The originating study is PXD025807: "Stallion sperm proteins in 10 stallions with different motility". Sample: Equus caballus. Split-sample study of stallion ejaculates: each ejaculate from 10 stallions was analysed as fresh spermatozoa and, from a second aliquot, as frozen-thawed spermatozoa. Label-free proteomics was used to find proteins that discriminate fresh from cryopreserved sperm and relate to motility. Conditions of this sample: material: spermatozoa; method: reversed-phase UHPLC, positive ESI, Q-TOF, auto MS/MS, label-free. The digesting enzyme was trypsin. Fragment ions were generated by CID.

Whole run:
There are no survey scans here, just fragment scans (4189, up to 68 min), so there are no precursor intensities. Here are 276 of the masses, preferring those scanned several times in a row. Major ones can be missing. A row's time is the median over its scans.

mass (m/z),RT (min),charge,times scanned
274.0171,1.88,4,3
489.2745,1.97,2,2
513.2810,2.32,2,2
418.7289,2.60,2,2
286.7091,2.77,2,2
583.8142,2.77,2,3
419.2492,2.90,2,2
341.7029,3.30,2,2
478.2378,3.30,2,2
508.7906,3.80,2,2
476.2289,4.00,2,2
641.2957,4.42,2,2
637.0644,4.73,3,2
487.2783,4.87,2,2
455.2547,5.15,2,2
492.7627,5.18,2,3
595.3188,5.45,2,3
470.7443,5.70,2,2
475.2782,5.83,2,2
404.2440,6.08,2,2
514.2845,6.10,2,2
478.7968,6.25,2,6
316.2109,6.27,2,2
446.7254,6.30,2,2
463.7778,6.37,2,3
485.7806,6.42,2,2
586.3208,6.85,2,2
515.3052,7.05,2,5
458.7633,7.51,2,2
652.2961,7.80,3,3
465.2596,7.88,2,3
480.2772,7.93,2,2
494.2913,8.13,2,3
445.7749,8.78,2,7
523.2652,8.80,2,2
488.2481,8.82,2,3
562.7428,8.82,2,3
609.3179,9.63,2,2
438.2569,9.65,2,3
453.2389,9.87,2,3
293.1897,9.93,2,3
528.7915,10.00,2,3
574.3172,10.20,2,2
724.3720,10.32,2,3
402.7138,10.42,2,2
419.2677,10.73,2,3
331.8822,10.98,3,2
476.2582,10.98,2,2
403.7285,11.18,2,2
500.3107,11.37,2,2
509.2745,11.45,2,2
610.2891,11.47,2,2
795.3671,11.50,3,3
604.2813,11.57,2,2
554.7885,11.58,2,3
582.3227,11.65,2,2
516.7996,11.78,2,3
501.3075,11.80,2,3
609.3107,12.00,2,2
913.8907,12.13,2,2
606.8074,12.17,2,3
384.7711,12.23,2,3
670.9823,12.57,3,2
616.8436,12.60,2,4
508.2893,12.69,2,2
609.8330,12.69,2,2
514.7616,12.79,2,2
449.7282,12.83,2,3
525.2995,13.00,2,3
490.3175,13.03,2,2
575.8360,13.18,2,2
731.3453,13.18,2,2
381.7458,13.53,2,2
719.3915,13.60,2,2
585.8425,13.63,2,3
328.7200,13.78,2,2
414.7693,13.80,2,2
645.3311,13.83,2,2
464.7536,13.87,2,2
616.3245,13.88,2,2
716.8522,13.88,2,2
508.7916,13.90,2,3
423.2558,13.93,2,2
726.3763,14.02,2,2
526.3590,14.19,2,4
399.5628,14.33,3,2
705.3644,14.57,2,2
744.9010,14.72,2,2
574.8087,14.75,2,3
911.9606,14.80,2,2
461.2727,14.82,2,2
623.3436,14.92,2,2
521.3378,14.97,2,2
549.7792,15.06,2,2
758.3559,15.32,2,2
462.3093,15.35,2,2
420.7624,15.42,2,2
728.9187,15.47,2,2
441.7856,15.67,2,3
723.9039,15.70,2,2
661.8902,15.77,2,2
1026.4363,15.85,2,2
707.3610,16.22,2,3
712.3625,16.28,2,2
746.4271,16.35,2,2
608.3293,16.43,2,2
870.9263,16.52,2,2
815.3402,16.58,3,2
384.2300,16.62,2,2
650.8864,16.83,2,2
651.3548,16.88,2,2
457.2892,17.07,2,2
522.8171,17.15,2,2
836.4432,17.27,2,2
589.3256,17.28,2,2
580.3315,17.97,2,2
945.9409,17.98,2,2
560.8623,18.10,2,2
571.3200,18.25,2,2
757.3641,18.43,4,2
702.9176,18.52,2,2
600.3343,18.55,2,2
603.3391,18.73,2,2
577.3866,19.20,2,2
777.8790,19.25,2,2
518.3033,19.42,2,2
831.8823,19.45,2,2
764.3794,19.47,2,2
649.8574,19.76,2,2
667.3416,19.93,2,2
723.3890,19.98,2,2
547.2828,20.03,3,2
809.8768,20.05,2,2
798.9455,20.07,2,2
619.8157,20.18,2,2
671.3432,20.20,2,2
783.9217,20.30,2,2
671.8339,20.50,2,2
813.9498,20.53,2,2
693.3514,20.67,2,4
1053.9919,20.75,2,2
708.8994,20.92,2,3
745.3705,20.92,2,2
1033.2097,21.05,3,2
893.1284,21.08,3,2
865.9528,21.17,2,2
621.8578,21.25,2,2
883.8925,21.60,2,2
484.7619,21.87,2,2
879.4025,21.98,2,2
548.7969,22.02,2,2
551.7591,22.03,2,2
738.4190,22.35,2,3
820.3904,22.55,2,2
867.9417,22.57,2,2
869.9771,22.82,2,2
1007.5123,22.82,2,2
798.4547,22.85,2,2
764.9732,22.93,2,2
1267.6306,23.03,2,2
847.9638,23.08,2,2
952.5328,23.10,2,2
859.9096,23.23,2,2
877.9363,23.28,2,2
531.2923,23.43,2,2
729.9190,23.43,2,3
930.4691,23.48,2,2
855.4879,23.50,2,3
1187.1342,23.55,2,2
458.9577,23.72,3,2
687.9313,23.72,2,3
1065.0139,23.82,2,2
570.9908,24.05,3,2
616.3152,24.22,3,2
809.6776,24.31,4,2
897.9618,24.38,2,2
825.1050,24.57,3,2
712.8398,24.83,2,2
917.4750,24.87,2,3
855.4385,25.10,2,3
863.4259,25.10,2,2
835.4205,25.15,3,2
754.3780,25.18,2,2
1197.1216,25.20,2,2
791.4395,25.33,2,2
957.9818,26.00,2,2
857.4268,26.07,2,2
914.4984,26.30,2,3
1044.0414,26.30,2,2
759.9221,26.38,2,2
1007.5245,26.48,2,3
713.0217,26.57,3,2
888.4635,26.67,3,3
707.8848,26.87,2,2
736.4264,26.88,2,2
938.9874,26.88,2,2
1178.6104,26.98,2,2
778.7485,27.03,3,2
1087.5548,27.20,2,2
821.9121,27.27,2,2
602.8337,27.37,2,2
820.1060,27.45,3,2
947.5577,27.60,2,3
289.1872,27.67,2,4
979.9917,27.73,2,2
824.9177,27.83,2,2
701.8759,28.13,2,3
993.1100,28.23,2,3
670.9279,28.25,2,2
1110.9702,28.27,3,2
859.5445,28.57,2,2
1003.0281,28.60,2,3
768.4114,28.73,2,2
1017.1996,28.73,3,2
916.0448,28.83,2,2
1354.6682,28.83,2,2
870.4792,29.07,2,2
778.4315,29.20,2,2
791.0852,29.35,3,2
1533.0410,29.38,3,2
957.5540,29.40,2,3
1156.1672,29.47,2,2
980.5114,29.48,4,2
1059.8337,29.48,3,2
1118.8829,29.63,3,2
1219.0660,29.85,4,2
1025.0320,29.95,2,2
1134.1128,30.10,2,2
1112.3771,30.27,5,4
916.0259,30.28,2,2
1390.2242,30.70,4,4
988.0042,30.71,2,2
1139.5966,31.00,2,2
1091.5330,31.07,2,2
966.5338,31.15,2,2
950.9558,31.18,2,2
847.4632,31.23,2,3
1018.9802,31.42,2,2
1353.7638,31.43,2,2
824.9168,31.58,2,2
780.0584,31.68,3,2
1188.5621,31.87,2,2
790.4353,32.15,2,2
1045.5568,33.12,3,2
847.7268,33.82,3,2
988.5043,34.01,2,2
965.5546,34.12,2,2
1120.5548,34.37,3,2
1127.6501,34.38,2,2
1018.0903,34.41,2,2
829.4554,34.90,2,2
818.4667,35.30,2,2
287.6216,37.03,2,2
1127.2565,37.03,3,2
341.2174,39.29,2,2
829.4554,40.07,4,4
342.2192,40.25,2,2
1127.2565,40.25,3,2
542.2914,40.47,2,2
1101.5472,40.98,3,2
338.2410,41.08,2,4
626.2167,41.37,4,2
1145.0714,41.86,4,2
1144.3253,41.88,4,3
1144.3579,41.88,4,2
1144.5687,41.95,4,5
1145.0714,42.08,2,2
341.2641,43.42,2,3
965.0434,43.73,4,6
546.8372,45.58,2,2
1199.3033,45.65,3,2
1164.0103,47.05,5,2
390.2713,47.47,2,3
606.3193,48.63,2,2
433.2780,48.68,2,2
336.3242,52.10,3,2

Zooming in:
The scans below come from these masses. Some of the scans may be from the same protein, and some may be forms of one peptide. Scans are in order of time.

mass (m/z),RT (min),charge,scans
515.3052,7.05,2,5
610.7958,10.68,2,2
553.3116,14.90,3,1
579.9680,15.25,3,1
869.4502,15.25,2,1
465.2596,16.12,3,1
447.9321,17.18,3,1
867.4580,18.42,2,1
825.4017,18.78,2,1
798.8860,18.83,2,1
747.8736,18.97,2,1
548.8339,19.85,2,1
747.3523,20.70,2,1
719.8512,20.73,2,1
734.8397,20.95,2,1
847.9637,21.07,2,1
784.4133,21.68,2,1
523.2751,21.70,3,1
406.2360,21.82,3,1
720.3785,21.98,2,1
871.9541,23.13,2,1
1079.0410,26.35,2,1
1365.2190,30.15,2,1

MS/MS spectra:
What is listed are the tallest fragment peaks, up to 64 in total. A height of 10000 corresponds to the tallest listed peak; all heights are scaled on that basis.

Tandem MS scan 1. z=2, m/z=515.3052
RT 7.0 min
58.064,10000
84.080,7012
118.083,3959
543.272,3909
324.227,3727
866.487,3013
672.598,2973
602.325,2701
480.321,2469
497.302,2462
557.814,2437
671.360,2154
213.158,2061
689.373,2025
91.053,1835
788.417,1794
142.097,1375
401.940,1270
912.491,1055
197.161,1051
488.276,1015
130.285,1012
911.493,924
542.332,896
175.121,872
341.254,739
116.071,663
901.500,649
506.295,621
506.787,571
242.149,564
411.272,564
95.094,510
Matched peaks: 84.08 -> K-NH3 immonium, 324.23 -> b3-NH3, 602.33 -> y5, 671.36 -> b6, 788.42 -> y7, 488.28 -> y4, 542.33 -> b5, 175.12 -> y1, 341.25 -> b3, 901.50 -> y8, 506.30 -> parent-H2O++, 506.79 -> parent-NH3++
Interpretation: KLVSNEALR (confidence 99%)
From: Mitochondria-eating protein (SPATA18, A0A3Q2GWW7)

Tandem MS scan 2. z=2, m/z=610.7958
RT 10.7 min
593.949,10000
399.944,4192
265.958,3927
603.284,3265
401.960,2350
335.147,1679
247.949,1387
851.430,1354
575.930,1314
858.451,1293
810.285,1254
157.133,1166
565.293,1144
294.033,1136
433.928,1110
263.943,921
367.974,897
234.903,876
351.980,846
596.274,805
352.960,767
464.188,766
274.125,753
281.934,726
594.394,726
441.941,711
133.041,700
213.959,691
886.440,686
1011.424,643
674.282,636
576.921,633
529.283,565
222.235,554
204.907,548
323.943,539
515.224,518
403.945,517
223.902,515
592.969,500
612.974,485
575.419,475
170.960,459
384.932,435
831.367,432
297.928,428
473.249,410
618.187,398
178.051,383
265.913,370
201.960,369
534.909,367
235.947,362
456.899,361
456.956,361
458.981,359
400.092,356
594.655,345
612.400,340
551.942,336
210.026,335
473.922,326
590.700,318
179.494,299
Matched peaks: 335.15 -> y2, 464.19 -> y3, 274.13 -> b2, 133.04 -> a1, 886.44 -> b7, 674.28 -> y5-H2O, 529.28 -> b4, 515.22 -> b8-NH3++, 831.37 -> y6-NH3
Interpretation: C(cam)IVRVEEC(cam)R (confidence 90%)
From: Sperm acrosome associated 1 (SPACA1, A0A9L0SUM9)

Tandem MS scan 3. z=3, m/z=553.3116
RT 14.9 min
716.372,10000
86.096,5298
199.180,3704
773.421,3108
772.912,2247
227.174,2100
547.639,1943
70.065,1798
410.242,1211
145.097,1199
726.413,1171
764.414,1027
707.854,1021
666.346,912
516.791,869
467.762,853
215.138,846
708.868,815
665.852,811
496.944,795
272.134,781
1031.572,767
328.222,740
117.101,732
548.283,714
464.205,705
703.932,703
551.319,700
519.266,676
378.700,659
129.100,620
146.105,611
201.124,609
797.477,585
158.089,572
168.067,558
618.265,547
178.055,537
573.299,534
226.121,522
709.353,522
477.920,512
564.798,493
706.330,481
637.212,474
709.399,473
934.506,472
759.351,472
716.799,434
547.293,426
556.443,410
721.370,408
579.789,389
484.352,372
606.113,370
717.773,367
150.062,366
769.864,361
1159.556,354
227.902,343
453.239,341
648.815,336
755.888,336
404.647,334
Matched peaks: 716.37 -> y13++, 86.10 -> L/I immonium, 199.18 -> a2, 772.91 -> y14++, 227.17 -> b2, 547.64 -> parent-NH3+++, 70.07 -> P immonium, 726.41 -> y6, 764.41 -> y14-NH3++, 707.85 -> y13-NH3++, 467.76 -> y8++, 215.14 -> LT internal, 665.85 -> y12++, 1031.57 -> y9, 328.22 -> b3, 158.09 -> y1-NH3, 573.30 -> y10++, 477.92 -> y13+++, 564.80 -> y10-NH3++, 709.40 -> y6-NH3, 934.51 -> y8, 547.29 -> parent-H2O+++
Interpretation: ILTANNPHAPQNIVR (confidence 90%)
From: Dynein axonemal intermediate chain 1 (DNAI1, A0A9L0SDC8)

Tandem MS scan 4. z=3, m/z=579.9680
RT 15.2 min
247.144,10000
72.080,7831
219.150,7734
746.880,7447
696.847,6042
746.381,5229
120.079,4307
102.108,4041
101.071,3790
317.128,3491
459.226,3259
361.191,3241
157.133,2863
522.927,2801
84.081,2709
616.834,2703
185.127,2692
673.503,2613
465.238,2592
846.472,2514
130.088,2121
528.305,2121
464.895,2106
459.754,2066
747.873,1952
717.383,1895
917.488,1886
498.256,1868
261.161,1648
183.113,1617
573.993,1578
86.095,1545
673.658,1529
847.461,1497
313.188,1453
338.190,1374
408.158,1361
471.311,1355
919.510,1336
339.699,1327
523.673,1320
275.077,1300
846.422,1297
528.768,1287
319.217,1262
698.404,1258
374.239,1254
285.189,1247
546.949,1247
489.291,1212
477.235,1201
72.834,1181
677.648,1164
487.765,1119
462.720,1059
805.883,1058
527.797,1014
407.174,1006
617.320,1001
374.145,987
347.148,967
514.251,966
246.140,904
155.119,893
Matched peaks: 247.14 -> b2, 72.08 -> V immonium, 219.15 -> a2, 746.88 -> y14++ isotope, 696.85 -> y13++, 746.38 -> y14++, 120.08 -> F immonium, 101.07 -> Q immonium, 317.13 -> VC(cam)G internal, 84.08 -> K-NH3 immonium, 616.83 -> y12++, 459.75 -> y8++, 546.95 -> y15+++, 407.17 -> FVC(cam) internal
Interpretation: VFVC(cam)GGVTTATDVQKR (confidence 90%)
From: BTB domain-containing protein (LOC100066986, F7A6Z7)

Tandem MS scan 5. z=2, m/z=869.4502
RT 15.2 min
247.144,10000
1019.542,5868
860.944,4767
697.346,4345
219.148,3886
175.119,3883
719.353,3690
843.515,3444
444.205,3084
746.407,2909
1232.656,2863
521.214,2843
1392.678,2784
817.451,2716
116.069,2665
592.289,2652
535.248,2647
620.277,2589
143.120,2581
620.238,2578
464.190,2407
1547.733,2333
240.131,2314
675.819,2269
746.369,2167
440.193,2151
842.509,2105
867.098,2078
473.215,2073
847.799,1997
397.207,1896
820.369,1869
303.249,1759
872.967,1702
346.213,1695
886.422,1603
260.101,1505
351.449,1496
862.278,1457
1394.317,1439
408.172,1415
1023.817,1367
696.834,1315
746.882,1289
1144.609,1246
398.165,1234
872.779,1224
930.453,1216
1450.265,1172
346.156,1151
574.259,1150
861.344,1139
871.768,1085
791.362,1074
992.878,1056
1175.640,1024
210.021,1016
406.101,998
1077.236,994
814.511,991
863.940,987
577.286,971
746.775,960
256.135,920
Matched peaks: 247.14 -> b2, 1019.54 -> y9, 860.94 -> parent-NH3++, 219.15 -> a2, 175.12 -> y1, 719.35 -> b7, 444.21 -> TDVQ internal, 746.41 -> y6, 1232.66 -> y12, 1392.68 -> y13, 817.45 -> y7, 592.29 -> a6, 620.28 -> b6, 746.37 -> y14++, 346.21 -> b3, 1175.64 -> y11
Interpretation: VFVC(cam)GGVTTATDVQKR (confidence 99%)
From: BTB domain-containing protein (LOC100066986, F7A6Z7)

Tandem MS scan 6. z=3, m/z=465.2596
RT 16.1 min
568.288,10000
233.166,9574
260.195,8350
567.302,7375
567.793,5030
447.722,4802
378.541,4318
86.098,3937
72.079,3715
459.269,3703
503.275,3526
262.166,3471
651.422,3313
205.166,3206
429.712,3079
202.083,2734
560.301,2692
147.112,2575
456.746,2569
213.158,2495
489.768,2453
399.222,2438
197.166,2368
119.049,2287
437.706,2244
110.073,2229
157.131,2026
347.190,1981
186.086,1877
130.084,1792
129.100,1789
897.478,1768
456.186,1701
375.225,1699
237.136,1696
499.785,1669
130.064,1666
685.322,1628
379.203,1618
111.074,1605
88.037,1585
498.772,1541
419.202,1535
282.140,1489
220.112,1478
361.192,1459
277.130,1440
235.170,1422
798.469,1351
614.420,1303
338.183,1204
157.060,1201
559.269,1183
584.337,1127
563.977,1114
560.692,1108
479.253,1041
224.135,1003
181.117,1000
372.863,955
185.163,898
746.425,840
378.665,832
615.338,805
Matched peaks: 233.17 -> a2, 260.20 -> y2, 567.30 -> y10++, 567.79 -> b10++, 378.54 -> y10+++, 86.10 -> L/I immonium, 72.08 -> V immonium, 560.30 -> y5, 147.11 -> y1, 489.77 -> y9-H2O++, 110.07 -> H immonium, 130.08 -> y1-NH3, 129.10 -> y1-H2O, 897.48 -> y8, 375.23 -> y3, 498.77 -> y9++, 361.19 -> b6++, 338.18 -> SHL internal, 559.27 -> b10-NH3++, 615.34 -> y11-NH3++
Interpretation: FIHVSHLNADIK (confidence 90%)
From: NADH dehydrogenase [ubiquinone] 1 alpha subcomplex subunit 9, mitochondrial (K9K273)

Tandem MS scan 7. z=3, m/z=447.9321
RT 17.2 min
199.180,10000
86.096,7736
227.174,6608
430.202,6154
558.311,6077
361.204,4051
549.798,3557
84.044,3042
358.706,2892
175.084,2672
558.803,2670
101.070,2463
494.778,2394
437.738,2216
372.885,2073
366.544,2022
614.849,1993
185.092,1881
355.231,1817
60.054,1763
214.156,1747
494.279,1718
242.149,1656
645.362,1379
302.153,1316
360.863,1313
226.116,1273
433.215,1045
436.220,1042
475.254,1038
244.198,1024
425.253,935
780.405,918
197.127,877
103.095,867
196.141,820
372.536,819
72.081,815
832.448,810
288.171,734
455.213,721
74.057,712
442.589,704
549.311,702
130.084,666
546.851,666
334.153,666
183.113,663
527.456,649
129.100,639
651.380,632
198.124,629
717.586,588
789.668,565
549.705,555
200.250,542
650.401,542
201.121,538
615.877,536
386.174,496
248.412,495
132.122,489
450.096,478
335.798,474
Matched peaks: 199.18 -> a2, 86.10 -> L/I immonium, 227.17 -> b2, 558.31 -> y11++, 549.80 -> y11-NH3++, 84.04 -> Q-NH3 immonium, 358.71 -> y7++, 101.07 -> Q immonium, 437.74 -> y9++, 614.85 -> y12++, 355.23 -> b3, 494.28 -> y10++, 242.15 -> LQ internal, 645.36 -> y6, 475.25 -> y4, 72.08 -> V immonium, 183.11 -> LS-H2O internal, 201.12 -> LS internal
Interpretation: LLQLSAAAVDKGR (confidence 99%)
From: A-kinase anchoring protein 3 (AKAP3, A0A3Q2HIA1)

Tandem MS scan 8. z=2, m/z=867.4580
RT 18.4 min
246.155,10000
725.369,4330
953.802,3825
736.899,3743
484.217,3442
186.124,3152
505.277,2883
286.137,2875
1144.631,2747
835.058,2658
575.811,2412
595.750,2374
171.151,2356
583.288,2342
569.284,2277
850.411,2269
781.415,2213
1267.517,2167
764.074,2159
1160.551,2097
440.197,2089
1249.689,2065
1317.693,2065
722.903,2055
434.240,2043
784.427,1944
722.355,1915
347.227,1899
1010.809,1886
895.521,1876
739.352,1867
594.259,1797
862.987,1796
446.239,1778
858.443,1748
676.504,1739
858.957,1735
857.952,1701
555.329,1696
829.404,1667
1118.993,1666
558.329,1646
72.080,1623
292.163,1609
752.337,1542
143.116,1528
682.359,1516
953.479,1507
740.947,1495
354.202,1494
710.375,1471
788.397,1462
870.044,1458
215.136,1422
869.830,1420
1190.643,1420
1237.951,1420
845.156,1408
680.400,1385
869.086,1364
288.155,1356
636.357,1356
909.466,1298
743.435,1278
Matched peaks: 246.16 -> y2, 569.28 -> y5, 781.42 -> y7, 1317.69 -> y12, 858.44 -> parent-H2O++, 72.08 -> V immonium, 682.36 -> y6, 953.48 -> b9, 215.14 -> b2
Interpretation: TLAMQASHLVLHADAR (confidence 90%)
From: Stabilizer of axonemal microtubules 5 (SAXO5, F6YUL7)

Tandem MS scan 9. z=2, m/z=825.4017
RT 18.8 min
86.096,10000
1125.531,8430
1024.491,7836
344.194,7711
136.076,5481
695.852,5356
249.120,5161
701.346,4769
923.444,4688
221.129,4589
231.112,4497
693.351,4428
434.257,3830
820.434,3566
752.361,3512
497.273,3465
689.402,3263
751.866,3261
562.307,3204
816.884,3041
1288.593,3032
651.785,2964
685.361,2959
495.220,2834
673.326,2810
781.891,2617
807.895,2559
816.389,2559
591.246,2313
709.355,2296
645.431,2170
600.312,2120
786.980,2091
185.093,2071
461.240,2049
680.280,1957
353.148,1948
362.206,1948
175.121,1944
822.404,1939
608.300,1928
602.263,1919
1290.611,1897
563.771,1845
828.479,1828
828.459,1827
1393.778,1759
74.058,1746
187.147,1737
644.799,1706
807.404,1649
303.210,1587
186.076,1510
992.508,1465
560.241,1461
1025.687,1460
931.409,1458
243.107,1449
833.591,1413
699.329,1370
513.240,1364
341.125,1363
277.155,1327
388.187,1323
Matched peaks: 86.10 -> L/I immonium, 1125.53 -> y9, 1024.49 -> y8, 344.19 -> b3-H2O, 136.08 -> Y immonium, 249.12 -> b2, 701.35 -> y11++, 923.44 -> y7, 221.13 -> a2, 231.11 -> b2-H2O, 693.35 -> y5, 434.26 -> y3, 752.36 -> y12++ isotope, 751.87 -> y12++, 562.31 -> y4, 816.88 -> parent-NH3++, 1288.59 -> y10, 816.39 -> parent-H2O++, 709.36 -> b6-H2O, 362.21 -> b3, 175.12 -> y1, 822.40 -> y6, 608.30 -> b5-H2O, 644.80 -> y10++, 303.21 -> y2, 277.16 -> IY internal
Interpretation: FTIYTTTEMQMKR (confidence 99%)
From: Sperm acrosome associated 1 (SPACA1, A0A9L0SUM9)

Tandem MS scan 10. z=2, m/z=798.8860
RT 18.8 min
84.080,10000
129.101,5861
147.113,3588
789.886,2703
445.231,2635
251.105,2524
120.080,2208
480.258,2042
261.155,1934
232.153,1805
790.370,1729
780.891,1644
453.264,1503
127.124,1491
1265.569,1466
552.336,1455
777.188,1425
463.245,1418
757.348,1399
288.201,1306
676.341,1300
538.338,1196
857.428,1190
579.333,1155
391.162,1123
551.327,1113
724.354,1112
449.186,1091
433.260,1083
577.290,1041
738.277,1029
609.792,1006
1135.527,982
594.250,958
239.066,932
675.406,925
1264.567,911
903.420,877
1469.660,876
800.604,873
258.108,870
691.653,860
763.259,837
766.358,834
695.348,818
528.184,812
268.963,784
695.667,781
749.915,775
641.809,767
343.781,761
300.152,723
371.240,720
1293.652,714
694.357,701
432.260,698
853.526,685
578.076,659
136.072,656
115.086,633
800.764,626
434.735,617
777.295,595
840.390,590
Matched peaks: 84.08 -> K-NH3 immonium, 129.10 -> y1-H2O, 147.11 -> y1, 789.89 -> parent-H2O++, 120.08 -> F immonium, 480.26 -> b4, 261.16 -> y2, 790.37 -> parent-NH3++, 463.25 -> y4, 676.34 -> b6-H2O, 857.43 -> b7, 579.33 -> b5, 577.29 -> y5, 1264.57 -> y10, 903.42 -> y7, 694.36 -> b6, 840.39 -> b7-NH3
Interpretation: KGFFVDYYNTTNK (confidence 99%)
From: A-kinase anchoring protein 3 (AKAP3, A0A3Q2HIA1)

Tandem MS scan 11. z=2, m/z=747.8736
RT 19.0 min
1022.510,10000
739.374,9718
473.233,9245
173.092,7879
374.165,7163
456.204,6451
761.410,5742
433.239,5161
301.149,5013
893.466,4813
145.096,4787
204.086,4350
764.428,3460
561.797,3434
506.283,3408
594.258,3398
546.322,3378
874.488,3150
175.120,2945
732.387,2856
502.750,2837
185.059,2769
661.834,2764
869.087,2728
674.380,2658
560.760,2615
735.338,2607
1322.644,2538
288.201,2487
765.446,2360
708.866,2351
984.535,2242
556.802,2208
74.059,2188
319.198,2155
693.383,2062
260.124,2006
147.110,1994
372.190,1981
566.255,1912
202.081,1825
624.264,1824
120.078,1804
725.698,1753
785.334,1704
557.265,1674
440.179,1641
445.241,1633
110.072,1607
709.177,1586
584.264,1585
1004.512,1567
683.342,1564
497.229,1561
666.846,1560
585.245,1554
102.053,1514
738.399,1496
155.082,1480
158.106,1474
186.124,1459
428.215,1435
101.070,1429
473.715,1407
Matched peaks: 1022.51 -> y9, 473.23 -> b5, 173.09 -> b2, 374.17 -> b4, 456.20 -> b5-NH3, 433.24 -> y4, 301.15 -> SNV internal, 893.47 -> y8, 145.10 -> a2, 764.43 -> y7, 546.32 -> y5, 502.75 -> y9-H2O++, 661.83 -> y12++, 1322.64 -> y12, 74.06 -> a1, 319.20 -> y3, 693.38 -> y6, 260.12 -> b3, 147.11 -> y1, 202.08 -> SN internal, 120.08 -> F immonium, 785.33 -> b8-NH3, 445.24 -> a5, 584.26 -> b6-H2O, 1004.51 -> y9-H2O, 585.25 -> b6-NH3, 155.08 -> b2-H2O
Interpretation: TASNVEEAFINTAK (confidence 99%)
From: a variant or close relative of RAB2B, member RAS oncogene family (RAB2B, F7AWD2)

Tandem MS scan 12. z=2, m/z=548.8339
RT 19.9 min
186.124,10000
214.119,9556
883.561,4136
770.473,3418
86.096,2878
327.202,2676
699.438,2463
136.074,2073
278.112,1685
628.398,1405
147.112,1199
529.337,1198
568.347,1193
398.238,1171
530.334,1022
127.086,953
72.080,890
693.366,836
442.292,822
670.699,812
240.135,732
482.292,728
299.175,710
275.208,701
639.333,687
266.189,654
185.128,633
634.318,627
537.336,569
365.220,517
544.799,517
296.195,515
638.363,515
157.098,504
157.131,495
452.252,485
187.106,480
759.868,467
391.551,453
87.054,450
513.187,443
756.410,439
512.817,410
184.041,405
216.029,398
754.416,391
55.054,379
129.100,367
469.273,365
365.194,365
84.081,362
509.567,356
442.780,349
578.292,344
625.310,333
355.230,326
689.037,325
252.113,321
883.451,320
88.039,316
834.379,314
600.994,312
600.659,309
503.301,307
Matched peaks: 186.12 -> a2, 214.12 -> b2, 883.56 -> y9, 770.47 -> y8, 86.10 -> L/I immonium, 327.20 -> b3, 699.44 -> y7, 628.40 -> y6, 147.11 -> y1, 529.34 -> y5, 568.35 -> b6, 398.24 -> b4, 72.08 -> V immonium, 442.29 -> y9++, 185.13 -> LA internal, 296.20 -> PVV internal, 638.36 -> b7-NH3, 452.25 -> b5-NH3, 187.11 -> VS internal, 87.05 -> a1, 129.10 -> y1-H2O, 469.27 -> b5, 84.08 -> K-NH3 immonium, 355.23 -> VLAA internal
Interpretation: NVLAAVSPVVK (confidence 90%)
From: a variant or close relative of BTB domain-containing protein (LOC100066986, F7A6Z7)

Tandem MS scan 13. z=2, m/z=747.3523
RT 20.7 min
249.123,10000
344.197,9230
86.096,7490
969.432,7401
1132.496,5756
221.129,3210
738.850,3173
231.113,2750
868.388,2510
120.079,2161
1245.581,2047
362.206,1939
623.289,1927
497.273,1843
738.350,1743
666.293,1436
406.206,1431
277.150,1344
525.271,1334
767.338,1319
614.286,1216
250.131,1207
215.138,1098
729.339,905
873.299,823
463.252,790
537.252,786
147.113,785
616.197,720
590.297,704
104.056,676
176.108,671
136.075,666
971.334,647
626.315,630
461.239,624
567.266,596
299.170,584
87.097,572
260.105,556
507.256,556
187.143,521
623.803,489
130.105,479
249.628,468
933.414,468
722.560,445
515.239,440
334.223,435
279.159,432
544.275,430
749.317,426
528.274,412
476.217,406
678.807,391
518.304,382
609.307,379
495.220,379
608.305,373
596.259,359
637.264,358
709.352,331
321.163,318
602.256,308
Compared with scan 9, this peptide measures about 156.10 Da lighter. Recurring here: that scan's b2 and b3. Shifted by that mass: scan 9's y2 to 147.11 (y1 here), y4 to 406.21 (y3 here), y5 to 537.25 (y4 here), y6 to 666.29 (y5 here), y7 to 767.34 (y6 here).
Matched peaks: 249.12 -> b2, 344.20 -> b3-H2O, 86.10 -> L/I immonium, 969.43 -> y8, 1132.50 -> y9, 221.13 -> a2, 231.11 -> b2-H2O, 868.39 -> y7, 120.08 -> F immonium, 1245.58 -> y10, 362.21 -> b3, 623.29 -> y10++, 497.27 -> a4, 738.35 -> parent-H2O++, 666.29 -> y5, 406.21 -> y3, 525.27 -> b4, 767.34 -> y6, 614.29 -> y10-H2O++, 215.14 -> TI internal, 537.25 -> y4, 147.11 -> y1, 136.08 -> Y immonium, 626.32 -> b5, 260.11 -> MQ internal, 507.26 -> b4-H2O, 187.14 -> TI-CO internal, 476.22 -> y8-H2O++, 608.31 -> b5-H2O, 709.35 -> b6-H2O
Interpretation: FTIYTTTEMQMK (confidence 99%)
From: Sperm acrosome associated 1 (SPACA1, A0A9L0SUM9)

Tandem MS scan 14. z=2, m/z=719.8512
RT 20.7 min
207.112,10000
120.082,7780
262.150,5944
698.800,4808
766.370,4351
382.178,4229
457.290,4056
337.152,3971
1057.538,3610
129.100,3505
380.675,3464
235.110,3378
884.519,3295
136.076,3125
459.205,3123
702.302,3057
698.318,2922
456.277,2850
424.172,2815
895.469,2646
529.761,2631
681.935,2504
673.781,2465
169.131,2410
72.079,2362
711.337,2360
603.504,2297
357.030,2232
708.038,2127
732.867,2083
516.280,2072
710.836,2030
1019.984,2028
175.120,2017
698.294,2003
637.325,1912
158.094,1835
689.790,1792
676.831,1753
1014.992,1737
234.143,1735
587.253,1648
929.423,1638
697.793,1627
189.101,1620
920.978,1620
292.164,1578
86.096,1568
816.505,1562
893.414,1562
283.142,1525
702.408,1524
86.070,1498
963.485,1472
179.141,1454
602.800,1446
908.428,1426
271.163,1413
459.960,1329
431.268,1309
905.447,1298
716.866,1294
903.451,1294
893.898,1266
Matched peaks: 207.11 -> a2, 120.08 -> F immonium, 262.15 -> y2, 766.37 -> y6, 382.18 -> b3, 1057.54 -> y8, 235.11 -> b2, 136.08 -> Y immonium, 72.08 -> V immonium, 711.34 -> parent-NH3++, 710.84 -> parent-H2O++, 175.12 -> y1, 637.33 -> y5, 158.09 -> y1-NH3, 602.80 -> y9++
Interpretation: SFFYKEVFESR (confidence 99%)
From: A-kinase anchoring protein 3 (AKAP3, A0A3Q2HIA1)

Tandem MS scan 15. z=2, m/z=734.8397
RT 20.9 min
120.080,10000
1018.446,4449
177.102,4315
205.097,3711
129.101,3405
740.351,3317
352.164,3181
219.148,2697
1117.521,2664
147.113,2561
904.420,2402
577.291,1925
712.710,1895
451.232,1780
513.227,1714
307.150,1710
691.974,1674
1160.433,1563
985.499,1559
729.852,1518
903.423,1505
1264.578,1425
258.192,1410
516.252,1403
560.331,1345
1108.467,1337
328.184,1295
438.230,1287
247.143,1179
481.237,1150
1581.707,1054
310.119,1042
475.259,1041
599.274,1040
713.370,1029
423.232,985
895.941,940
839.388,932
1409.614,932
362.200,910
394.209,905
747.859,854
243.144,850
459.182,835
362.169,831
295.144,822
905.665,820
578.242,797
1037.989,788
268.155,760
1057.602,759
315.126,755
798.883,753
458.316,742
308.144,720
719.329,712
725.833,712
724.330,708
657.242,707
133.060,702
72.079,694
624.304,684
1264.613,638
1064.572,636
Relative to scan 10, this peptide measures about 128.09 Da lighter. Shared peaks include scan 10's y1, y5, y7 and y10. Shifted by that mass: scan 10's b4 to 352.16 (b3 here), b5 to 451.23 (b4 here).
Matched peaks: 120.08 -> F immonium, 1018.45 -> y8, 177.10 -> a2, 205.10 -> b2, 129.10 -> y1-H2O, 740.35 -> y6, 352.16 -> b3, 219.15 -> FV-CO internal, 1117.52 -> y9, 147.11 -> y1, 577.29 -> y5, 451.23 -> b4, 903.42 -> y7, 1264.58 -> y10, 247.14 -> FV internal, 362.20 -> y3, 394.21 -> FFV internal, 243.14 -> y2-H2O, 362.17 -> y6-NH3++, 295.14 -> FF internal, 725.83 -> parent-H2O++, 72.08 -> V immonium
Interpretation: GFFVDYYNTTNK (confidence 99%)
From: A-kinase anchoring protein 3 (AKAP3, A0A3Q2HIA1)

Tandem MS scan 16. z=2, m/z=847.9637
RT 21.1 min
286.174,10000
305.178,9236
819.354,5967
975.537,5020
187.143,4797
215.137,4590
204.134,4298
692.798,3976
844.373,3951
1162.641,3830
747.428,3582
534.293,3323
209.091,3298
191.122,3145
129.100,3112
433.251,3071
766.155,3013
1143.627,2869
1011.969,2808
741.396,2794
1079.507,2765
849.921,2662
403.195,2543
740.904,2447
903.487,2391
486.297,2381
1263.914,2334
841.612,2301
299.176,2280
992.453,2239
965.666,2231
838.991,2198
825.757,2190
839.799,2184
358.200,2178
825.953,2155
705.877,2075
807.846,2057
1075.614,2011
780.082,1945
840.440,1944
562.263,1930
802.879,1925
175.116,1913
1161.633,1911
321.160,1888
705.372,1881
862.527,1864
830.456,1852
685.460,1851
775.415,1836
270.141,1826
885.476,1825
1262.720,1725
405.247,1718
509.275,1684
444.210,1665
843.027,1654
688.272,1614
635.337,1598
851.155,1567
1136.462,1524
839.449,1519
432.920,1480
Matched peaks: 286.17 -> b3, 305.18 -> y3, 975.54 -> y9, 187.14 -> a2, 215.14 -> b2, 204.13 -> y2, 747.43 -> y7, 534.29 -> b5, 129.10 -> y1-H2O, 1143.63 -> y11-H2O, 740.90 -> y14++, 705.88 -> y13++ isotope, 1161.63 -> y11, 705.37 -> y13++, 839.45 -> parent-NH3++
Interpretation: TLAFTSVDLTNKVTGK (confidence 99%)
From: Acyl-coenzyme A thioesterase 13 (ACOT13, A0A3Q2HGG3)

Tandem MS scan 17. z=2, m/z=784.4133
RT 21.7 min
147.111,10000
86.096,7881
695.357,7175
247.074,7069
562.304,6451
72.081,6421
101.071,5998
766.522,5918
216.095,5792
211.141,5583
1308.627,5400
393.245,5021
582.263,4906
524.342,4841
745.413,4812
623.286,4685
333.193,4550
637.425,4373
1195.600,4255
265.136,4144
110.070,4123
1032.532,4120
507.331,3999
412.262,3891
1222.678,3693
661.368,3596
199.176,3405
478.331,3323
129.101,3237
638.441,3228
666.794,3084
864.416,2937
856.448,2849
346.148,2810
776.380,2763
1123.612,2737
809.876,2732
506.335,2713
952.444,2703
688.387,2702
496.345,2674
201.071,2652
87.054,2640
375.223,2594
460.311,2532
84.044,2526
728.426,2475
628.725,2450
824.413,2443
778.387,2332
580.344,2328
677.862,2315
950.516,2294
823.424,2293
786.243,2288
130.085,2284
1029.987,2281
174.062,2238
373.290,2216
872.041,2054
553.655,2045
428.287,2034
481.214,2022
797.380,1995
Matched peaks: 147.11 -> y1, 86.10 -> L/I immonium, 695.36 -> b6, 247.07 -> b2, 562.30 -> y9++, 72.08 -> V immonium, 101.07 -> Q immonium, 1308.63 -> b11, 582.26 -> b5, 745.41 -> y6, 110.07 -> H immonium, 1222.68 -> y10, 661.37 -> y11++, 129.10 -> y1-H2O, 856.45 -> y7-NH3, 346.15 -> b3, 1123.61 -> y9, 952.44 -> b8, 375.22 -> y3, 84.04 -> E-H2O immonium, 823.42 -> b7, 130.09 -> y1-NH3
Interpretation: MDVVHLQEQLDLK (confidence 99%)
From: Axonemal dynein light intermediate polypeptide 1 (DNALI1, F7DKP4)

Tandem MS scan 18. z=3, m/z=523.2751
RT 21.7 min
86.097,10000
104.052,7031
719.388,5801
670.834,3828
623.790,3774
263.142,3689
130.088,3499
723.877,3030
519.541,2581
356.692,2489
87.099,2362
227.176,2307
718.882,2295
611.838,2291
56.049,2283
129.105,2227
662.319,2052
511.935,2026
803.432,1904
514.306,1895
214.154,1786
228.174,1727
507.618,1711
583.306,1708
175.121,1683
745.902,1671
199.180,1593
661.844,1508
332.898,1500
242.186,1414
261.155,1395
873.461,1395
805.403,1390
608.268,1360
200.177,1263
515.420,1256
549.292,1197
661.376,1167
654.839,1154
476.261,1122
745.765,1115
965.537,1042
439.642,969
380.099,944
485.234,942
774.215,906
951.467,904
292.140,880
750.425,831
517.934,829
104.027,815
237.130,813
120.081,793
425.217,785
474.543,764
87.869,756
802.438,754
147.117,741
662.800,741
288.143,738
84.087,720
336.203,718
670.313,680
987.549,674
Matched peaks: 86.10 -> L/I immonium, 104.05 -> M immonium, 130.09 -> y1-NH3, 87.10 -> L/I immonium isotope, 718.88 -> y12++, 611.84 -> y10++, 242.19 -> y2-H2O, 873.46 -> y7, 805.40 -> b7-H2O, 661.38 -> y11++, 336.20 -> VVH internal
Interpretation: MDVVHLQEQLDLK (confidence 90%)
From: Axonemal dynein light intermediate polypeptide 1 (DNALI1, F7DKP4)

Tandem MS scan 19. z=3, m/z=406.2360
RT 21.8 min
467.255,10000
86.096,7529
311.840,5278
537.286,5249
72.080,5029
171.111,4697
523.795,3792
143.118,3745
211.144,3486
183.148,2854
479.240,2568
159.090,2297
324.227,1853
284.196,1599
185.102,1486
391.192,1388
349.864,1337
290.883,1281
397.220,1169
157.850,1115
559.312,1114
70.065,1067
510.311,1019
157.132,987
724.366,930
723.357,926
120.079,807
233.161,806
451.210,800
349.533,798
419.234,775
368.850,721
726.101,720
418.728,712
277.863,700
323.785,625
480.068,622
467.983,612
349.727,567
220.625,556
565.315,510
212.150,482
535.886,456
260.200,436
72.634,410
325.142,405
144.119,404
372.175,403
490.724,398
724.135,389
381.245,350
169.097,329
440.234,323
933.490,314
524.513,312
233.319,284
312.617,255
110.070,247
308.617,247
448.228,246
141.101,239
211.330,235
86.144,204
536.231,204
Matched peaks: 467.26 -> y8++, 86.10 -> L/I immonium, 311.84 -> y8+++, 537.29 -> y5, 72.08 -> V immonium, 171.11 -> b2, 523.80 -> y9++, 143.12 -> a2, 211.14 -> LP internal, 183.15 -> LP-CO internal, 159.09 -> W immonium, 324.23 -> LPL internal, 284.20 -> b3, 185.10 -> y3++, 397.22 -> PLW internal, 559.31 -> y10++, 70.07 -> P immonium, 723.36 -> y6, 349.53 -> y9+++, 418.73 -> y7++, 381.25 -> b4, 169.10 -> PA internal, 440.23 -> y4, 933.49 -> y8, 110.07 -> H immonium, 141.10 -> PA-CO internal
Interpretation: VALPLWPAHGR (confidence 99%)
From: Zonadhesin (ZAN, A0A9L0S0J2)

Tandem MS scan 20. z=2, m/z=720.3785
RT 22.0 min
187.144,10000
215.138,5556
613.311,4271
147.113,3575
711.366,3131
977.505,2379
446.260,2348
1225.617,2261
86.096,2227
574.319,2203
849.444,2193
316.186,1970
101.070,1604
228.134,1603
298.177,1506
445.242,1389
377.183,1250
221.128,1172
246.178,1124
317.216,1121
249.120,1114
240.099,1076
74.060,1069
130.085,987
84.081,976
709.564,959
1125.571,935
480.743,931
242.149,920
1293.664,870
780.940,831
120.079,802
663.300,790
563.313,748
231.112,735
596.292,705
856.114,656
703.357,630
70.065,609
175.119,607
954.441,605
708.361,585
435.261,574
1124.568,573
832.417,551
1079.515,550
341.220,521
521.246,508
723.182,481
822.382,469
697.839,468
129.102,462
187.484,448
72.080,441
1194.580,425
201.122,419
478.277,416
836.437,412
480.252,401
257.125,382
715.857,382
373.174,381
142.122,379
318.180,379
Matched peaks: 187.14 -> a2, 215.14 -> b2, 613.31 -> y10++, 147.11 -> y1, 711.37 -> parent-H2O++, 977.51 -> y8, 446.26 -> y4, 1225.62 -> y10, 86.10 -> L/I immonium, 574.32 -> y5, 849.44 -> y7, 316.19 -> b3, 101.07 -> Q immonium, 298.18 -> b3-H2O, 445.24 -> b4-H2O, 377.18 -> TFQ internal, 246.18 -> y2, 317.22 -> y3, 74.06 -> a1, 130.09 -> y1-NH3, 84.08 -> K-NH3 immonium, 480.74 -> y8-NH3++, 120.08 -> F immonium, 1124.57 -> y9, 832.42 -> y7-NH3, 129.10 -> y1-H2O, 72.08 -> V immonium, 1194.58 -> b10, 480.25 -> y8-H2O++, 257.13 -> QQ internal
Interpretation: TITFQQFQEAVK (confidence 99%)
From: Tubulin polymerization promoting protein family member 2 (TPPP2, A0A9L0TT02)

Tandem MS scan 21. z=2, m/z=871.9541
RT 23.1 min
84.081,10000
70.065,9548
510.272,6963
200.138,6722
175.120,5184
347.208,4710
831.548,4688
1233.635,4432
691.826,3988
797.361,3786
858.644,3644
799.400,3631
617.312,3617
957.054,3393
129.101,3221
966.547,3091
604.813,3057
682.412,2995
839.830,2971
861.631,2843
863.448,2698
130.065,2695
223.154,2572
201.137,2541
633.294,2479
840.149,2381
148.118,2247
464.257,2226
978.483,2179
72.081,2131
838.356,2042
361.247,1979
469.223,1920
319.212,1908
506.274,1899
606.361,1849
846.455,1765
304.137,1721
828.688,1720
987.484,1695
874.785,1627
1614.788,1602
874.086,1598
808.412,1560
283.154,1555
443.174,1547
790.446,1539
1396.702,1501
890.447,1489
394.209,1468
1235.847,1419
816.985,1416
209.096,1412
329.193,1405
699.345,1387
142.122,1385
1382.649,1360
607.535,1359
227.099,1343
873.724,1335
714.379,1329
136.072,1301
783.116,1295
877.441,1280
Matched peaks: 84.08 -> K-NH3 immonium, 70.07 -> P immonium, 510.27 -> b4, 200.14 -> b2, 347.21 -> b3, 1233.64 -> y11, 691.83 -> b12++, 799.40 -> y14-NH3++, 617.31 -> y11++, 129.10 -> y1-H2O, 863.45 -> parent-NH3++, 633.29 -> b11-H2O++, 978.48 -> b8, 72.08 -> V immonium, 361.25 -> y3, 469.22 -> PEEI internal, 319.21 -> a3, 1614.79 -> y14, 1396.70 -> y12, 329.19 -> b3-H2O, 1382.65 -> b12, 136.07 -> Y immonium
Interpretation: KAFYPEEISSMVLTK (confidence 90%)
From: Heat shock 70 kDa protein 1-like (HSPA1L, F7D7T6)

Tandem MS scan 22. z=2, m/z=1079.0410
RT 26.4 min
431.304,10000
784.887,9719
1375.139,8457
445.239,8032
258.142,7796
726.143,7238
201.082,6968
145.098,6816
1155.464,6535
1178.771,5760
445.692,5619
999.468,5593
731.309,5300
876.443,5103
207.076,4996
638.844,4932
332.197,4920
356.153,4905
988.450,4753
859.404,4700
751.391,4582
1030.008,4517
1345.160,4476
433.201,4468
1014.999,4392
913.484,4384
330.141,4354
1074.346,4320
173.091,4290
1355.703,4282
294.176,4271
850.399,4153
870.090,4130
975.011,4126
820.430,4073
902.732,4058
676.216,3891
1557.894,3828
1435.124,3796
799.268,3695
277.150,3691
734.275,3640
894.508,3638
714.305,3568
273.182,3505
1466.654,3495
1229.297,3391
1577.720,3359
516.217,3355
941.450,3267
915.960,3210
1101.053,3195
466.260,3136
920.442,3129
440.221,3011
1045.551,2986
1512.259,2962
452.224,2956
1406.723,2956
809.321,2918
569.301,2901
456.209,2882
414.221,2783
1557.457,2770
Matched peaks: 258.14 -> y2-H2O, 145.10 -> a2, 731.31 -> b7, 356.15 -> b4-H2O, 173.09 -> b2, 1355.70 -> y11, 714.31 -> b7-NH3, 941.45 -> b17++, 456.21 -> b5-NH3
Interpretation: TASNVEEAFINTAKEIYEK (confidence 60%)
From: a variant or close relative of RAB2B, member RAS oncogene family (RAB2B, F7AWD2), if the peptide is right

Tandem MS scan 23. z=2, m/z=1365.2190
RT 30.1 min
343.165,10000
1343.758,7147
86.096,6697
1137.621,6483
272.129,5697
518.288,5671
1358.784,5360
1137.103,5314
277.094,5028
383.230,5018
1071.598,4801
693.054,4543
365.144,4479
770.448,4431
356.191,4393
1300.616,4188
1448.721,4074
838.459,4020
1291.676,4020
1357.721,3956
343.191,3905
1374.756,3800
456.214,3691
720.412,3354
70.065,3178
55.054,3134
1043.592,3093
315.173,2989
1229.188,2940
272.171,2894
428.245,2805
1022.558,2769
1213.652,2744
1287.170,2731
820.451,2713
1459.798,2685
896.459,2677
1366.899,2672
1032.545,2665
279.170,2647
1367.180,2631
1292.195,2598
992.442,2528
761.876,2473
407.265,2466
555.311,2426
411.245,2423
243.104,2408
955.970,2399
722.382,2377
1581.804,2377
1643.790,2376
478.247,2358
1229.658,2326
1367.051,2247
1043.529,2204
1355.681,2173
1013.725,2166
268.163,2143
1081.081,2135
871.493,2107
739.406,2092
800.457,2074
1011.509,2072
Matched peaks: none made
Interpretation: not identified

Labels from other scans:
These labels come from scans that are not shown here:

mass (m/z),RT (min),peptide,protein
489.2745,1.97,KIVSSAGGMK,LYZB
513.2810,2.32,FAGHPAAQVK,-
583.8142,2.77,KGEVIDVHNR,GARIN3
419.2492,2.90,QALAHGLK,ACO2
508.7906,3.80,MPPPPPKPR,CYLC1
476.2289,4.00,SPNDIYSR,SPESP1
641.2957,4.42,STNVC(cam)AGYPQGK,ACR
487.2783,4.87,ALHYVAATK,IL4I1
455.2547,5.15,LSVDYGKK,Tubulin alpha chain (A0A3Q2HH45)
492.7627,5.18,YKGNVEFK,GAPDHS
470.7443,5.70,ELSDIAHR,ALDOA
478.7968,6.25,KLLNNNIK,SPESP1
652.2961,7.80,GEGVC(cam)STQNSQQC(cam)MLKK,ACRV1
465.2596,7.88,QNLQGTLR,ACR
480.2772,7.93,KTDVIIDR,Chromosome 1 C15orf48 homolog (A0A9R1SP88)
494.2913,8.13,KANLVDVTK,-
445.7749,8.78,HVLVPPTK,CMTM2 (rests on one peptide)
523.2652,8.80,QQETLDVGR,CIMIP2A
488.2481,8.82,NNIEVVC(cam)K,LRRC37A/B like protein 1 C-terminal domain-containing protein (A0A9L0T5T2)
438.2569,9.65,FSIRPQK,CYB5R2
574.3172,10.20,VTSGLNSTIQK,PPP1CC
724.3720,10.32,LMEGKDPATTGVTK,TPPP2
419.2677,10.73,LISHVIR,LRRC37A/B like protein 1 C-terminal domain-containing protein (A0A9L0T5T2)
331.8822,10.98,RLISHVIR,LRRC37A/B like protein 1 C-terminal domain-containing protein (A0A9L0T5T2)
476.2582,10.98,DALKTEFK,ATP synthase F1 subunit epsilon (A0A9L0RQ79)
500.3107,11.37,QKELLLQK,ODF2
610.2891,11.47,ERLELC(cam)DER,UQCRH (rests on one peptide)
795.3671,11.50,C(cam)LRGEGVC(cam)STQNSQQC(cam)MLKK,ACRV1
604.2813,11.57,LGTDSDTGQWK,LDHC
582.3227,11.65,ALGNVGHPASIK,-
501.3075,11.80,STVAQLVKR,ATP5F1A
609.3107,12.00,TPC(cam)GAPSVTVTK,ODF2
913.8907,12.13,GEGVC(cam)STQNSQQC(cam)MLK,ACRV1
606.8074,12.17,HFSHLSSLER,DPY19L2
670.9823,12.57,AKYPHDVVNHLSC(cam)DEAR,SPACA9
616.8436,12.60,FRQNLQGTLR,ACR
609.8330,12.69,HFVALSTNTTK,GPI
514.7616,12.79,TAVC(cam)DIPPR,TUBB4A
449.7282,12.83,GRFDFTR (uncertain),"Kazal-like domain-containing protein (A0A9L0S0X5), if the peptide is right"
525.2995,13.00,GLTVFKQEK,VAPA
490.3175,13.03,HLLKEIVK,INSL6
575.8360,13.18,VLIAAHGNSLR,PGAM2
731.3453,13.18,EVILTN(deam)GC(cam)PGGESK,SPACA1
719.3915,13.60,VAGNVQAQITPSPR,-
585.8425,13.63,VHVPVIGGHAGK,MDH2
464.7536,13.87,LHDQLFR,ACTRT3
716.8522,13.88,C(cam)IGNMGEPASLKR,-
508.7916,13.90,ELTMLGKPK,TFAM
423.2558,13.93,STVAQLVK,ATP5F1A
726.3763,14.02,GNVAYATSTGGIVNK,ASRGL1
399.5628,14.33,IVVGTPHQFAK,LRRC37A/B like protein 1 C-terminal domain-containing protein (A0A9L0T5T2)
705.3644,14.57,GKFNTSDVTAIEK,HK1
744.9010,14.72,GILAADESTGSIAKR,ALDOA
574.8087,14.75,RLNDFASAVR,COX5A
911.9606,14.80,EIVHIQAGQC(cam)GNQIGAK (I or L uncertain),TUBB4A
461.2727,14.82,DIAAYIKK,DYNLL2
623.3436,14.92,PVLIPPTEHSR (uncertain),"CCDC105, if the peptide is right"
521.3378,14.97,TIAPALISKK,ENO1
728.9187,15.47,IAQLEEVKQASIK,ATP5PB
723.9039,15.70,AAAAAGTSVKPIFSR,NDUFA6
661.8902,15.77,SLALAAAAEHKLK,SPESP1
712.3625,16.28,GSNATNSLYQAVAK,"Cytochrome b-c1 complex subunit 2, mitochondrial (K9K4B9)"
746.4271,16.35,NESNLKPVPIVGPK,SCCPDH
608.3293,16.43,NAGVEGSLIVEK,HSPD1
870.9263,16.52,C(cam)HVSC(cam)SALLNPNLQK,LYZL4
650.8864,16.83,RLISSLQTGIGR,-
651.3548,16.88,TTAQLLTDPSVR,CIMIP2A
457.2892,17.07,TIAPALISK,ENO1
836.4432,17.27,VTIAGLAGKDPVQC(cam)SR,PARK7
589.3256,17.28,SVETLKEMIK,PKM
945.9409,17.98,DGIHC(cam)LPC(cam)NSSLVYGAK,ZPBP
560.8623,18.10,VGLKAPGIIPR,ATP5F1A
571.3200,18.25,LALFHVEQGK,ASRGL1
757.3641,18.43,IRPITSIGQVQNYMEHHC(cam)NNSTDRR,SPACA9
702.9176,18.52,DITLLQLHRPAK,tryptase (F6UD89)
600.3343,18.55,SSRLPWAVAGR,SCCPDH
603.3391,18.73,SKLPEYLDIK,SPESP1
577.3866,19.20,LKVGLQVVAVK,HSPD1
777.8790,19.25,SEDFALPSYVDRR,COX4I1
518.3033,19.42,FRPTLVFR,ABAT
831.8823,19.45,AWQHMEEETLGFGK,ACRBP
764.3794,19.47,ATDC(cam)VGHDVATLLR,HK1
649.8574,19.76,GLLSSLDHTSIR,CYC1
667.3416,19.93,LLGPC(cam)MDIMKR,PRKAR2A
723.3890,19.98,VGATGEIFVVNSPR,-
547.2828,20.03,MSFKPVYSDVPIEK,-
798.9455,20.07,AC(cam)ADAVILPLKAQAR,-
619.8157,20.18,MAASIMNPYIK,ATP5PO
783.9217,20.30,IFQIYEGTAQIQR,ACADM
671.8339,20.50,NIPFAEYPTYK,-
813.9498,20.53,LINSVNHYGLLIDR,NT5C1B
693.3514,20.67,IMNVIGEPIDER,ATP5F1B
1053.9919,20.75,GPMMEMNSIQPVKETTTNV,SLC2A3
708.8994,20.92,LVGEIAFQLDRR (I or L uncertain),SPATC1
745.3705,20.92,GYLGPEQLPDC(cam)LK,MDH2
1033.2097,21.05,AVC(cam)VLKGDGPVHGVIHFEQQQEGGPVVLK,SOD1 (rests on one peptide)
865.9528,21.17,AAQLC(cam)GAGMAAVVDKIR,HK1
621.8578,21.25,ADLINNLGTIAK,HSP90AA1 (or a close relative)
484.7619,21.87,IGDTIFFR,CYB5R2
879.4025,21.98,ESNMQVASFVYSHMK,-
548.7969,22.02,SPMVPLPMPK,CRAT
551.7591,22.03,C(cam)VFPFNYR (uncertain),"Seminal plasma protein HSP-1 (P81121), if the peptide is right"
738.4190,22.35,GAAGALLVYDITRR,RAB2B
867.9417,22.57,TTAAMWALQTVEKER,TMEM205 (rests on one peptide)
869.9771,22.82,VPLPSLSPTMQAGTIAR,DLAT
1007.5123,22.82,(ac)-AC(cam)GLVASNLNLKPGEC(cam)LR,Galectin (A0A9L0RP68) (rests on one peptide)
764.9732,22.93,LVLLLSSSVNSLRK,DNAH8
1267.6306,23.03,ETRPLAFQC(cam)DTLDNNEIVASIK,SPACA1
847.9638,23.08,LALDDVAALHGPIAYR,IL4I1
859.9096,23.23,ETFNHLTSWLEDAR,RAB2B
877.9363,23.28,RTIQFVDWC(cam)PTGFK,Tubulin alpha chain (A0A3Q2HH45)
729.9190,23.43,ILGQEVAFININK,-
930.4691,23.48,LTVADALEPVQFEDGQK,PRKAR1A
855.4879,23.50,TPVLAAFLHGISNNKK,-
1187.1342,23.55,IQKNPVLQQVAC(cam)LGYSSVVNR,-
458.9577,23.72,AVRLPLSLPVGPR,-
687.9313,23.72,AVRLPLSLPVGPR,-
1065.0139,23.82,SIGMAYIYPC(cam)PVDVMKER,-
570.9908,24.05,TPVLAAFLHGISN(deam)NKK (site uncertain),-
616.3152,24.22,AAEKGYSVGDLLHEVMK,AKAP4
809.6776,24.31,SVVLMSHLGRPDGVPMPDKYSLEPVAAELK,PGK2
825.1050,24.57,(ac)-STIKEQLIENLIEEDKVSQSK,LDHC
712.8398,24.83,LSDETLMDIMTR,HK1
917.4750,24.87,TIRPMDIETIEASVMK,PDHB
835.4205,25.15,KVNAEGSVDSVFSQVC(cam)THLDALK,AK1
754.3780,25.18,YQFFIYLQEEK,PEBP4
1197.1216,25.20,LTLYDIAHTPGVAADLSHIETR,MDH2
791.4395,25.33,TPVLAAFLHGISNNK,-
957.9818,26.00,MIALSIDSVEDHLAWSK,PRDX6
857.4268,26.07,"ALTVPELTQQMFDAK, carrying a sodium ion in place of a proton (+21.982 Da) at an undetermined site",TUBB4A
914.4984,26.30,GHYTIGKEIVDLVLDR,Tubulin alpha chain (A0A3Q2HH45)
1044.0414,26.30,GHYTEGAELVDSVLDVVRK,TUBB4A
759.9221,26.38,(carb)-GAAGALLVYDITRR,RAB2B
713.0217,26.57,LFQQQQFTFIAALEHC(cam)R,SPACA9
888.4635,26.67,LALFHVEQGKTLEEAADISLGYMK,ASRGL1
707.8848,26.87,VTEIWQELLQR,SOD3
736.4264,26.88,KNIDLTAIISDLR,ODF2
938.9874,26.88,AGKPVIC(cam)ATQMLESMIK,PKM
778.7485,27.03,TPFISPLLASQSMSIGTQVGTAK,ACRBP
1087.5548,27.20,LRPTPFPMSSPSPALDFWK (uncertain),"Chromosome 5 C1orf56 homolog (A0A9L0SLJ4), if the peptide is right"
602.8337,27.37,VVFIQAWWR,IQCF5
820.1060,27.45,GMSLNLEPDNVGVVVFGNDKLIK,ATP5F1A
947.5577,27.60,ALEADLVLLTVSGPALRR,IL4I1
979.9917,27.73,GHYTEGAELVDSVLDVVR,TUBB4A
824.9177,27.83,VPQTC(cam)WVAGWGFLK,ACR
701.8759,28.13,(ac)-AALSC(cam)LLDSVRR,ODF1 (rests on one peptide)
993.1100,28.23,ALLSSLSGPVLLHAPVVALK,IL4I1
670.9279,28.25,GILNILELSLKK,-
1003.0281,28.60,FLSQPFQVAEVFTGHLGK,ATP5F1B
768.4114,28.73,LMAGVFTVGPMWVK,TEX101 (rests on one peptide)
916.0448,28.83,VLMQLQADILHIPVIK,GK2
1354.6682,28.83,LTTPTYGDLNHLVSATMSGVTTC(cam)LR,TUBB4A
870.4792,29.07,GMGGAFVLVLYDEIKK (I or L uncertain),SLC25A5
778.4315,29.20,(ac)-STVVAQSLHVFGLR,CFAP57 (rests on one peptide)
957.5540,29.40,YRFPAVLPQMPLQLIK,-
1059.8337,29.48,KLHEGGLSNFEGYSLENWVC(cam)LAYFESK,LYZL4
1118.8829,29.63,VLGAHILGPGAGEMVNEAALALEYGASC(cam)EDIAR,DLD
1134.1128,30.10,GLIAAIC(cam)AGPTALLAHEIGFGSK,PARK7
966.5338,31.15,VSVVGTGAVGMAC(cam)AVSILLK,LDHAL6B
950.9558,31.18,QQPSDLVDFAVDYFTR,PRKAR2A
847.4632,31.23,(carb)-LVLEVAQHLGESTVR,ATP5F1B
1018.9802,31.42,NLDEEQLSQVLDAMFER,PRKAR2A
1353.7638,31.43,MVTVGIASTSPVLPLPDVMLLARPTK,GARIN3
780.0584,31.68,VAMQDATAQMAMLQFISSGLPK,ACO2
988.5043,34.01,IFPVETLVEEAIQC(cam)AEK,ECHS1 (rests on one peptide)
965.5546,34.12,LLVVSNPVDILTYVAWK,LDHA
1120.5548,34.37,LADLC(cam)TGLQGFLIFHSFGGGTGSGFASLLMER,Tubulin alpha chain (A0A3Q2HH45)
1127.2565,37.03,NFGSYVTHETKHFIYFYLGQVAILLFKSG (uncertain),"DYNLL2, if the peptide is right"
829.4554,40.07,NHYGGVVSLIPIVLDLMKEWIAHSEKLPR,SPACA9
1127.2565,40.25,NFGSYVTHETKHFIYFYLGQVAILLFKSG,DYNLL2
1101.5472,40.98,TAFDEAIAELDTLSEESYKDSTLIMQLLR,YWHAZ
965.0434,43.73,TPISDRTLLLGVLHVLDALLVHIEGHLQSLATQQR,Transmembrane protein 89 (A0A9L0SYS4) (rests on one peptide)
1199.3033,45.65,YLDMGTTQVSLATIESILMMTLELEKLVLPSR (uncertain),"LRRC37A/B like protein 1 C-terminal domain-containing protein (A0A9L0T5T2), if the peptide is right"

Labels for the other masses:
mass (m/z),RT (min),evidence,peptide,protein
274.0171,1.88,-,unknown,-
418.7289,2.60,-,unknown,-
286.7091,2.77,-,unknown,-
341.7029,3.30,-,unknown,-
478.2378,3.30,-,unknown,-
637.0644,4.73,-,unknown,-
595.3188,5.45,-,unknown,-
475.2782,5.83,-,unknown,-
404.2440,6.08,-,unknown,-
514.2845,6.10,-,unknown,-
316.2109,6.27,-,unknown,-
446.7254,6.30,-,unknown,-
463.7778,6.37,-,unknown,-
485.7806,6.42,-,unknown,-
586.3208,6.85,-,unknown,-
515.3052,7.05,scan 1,KLVSNEALR,SPATA18
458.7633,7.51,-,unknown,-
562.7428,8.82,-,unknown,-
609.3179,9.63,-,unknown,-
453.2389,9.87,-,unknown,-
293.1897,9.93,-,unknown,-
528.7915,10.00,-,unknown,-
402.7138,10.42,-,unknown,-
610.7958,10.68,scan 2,C(cam)IVRVEEC(cam)R,SPACA1
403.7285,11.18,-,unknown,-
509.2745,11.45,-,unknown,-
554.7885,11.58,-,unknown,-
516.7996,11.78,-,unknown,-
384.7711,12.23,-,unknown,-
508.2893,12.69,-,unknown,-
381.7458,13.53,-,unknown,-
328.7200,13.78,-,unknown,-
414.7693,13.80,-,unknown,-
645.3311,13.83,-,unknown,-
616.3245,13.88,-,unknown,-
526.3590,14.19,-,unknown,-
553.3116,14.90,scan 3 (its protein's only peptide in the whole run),ILTANNPHAPQNIVR,DNAI1 (rests on one peptide)
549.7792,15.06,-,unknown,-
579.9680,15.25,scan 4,VFVC(cam)GGVTTATDVQKR,BTB domain-containing protein (F7A6Z7)
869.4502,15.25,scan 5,VFVC(cam)GGVTTATDVQKR,BTB domain-containing protein (F7A6Z7)
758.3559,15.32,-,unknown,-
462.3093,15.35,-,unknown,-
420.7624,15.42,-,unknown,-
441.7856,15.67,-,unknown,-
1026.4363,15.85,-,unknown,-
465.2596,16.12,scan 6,FIHVSHLNADIK,"NADH dehydrogenase [ubiquinone] 1 alpha subcomplex subunit 9, mitochondrial (K9K273)"
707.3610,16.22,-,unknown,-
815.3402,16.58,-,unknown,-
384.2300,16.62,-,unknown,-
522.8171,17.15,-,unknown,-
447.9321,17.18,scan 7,LLQLSAAAVDKGR,AKAP3
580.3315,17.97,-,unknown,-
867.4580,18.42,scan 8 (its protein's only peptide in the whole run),TLAMQASHLVLHADAR,SAXO5 (rests on one peptide)
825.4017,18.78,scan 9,FTIYTTTEMQMKR,SPACA1
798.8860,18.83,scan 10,KGFFVDYYNTTNK,AKAP3
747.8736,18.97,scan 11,TASNVEEAFINTAK,a variant or close relative of RAB2B
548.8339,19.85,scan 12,NVLAAVSPVVK,a variant or close relative of BTB domain-containing protein (F7A6Z7)
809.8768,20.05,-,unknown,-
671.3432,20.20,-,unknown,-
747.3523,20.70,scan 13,FTIYTTTEMQMK,SPACA1
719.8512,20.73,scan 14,SFFYKEVFESR,AKAP3
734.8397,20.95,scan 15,GFFVDYYNTTNK,AKAP3
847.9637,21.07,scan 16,TLAFTSVDLTNKVTGK,ACOT13
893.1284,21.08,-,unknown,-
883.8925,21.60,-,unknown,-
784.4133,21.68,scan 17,MDVVHLQEQLDLK,DNALI1
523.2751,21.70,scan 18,MDVVHLQEQLDLK,DNALI1
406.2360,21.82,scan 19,VALPLWPAHGR,ZAN
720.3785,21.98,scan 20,TITFQQFQEAVK,TPPP2
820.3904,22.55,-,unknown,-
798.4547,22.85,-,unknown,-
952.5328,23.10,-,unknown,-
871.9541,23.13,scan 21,KAFYPEEISSMVLTK,HSPA1L
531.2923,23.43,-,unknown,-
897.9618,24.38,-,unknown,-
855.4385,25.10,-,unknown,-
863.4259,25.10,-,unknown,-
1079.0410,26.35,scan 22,TASNVEEAFINTAKEIYEK (uncertain),"a variant or close relative of RAB2B, if the peptide is right"
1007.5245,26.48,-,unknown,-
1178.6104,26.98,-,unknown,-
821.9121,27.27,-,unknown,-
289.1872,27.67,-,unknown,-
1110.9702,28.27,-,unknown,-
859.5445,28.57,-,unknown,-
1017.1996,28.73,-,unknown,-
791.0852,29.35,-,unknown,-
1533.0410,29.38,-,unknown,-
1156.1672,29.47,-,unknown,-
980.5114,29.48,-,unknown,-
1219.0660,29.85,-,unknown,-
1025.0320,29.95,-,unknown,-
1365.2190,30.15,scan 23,unknown,-
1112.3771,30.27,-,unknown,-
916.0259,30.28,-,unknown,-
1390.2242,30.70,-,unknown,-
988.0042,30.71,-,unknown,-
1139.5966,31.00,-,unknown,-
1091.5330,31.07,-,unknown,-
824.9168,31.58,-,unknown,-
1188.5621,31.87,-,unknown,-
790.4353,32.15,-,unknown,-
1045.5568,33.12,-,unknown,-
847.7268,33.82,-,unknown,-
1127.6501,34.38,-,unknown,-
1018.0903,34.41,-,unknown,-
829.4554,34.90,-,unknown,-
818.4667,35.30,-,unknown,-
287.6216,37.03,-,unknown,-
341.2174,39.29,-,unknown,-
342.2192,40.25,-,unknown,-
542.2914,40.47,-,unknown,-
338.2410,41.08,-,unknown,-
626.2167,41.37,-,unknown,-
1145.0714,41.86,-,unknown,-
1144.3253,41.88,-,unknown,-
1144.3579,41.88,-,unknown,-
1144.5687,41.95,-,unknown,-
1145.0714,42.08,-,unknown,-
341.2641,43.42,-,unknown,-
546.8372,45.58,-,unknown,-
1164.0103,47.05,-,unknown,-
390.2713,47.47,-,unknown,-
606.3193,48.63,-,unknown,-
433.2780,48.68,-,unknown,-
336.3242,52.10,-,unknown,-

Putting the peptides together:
- Scans 2, 9 and 13: 3 peptides of Sperm acrosome associated 1 (SPACA1, A0A9L0SUM9). These scans cover residues 114-122 and 203-215 of its 301 residues.
- Scans 4, 5 and 12: 2 peptides of BTB domain-containing protein (LOC100066986, F7A6Z7) or of its close relatives.
- Scans 7, 10, 14 and 15: 4 peptides of A-kinase anchoring protein 3 (AKAP3, A0A3Q2HIA1). These scans cover residues 87-99, 247-257 and 811-823 of its 861 residues.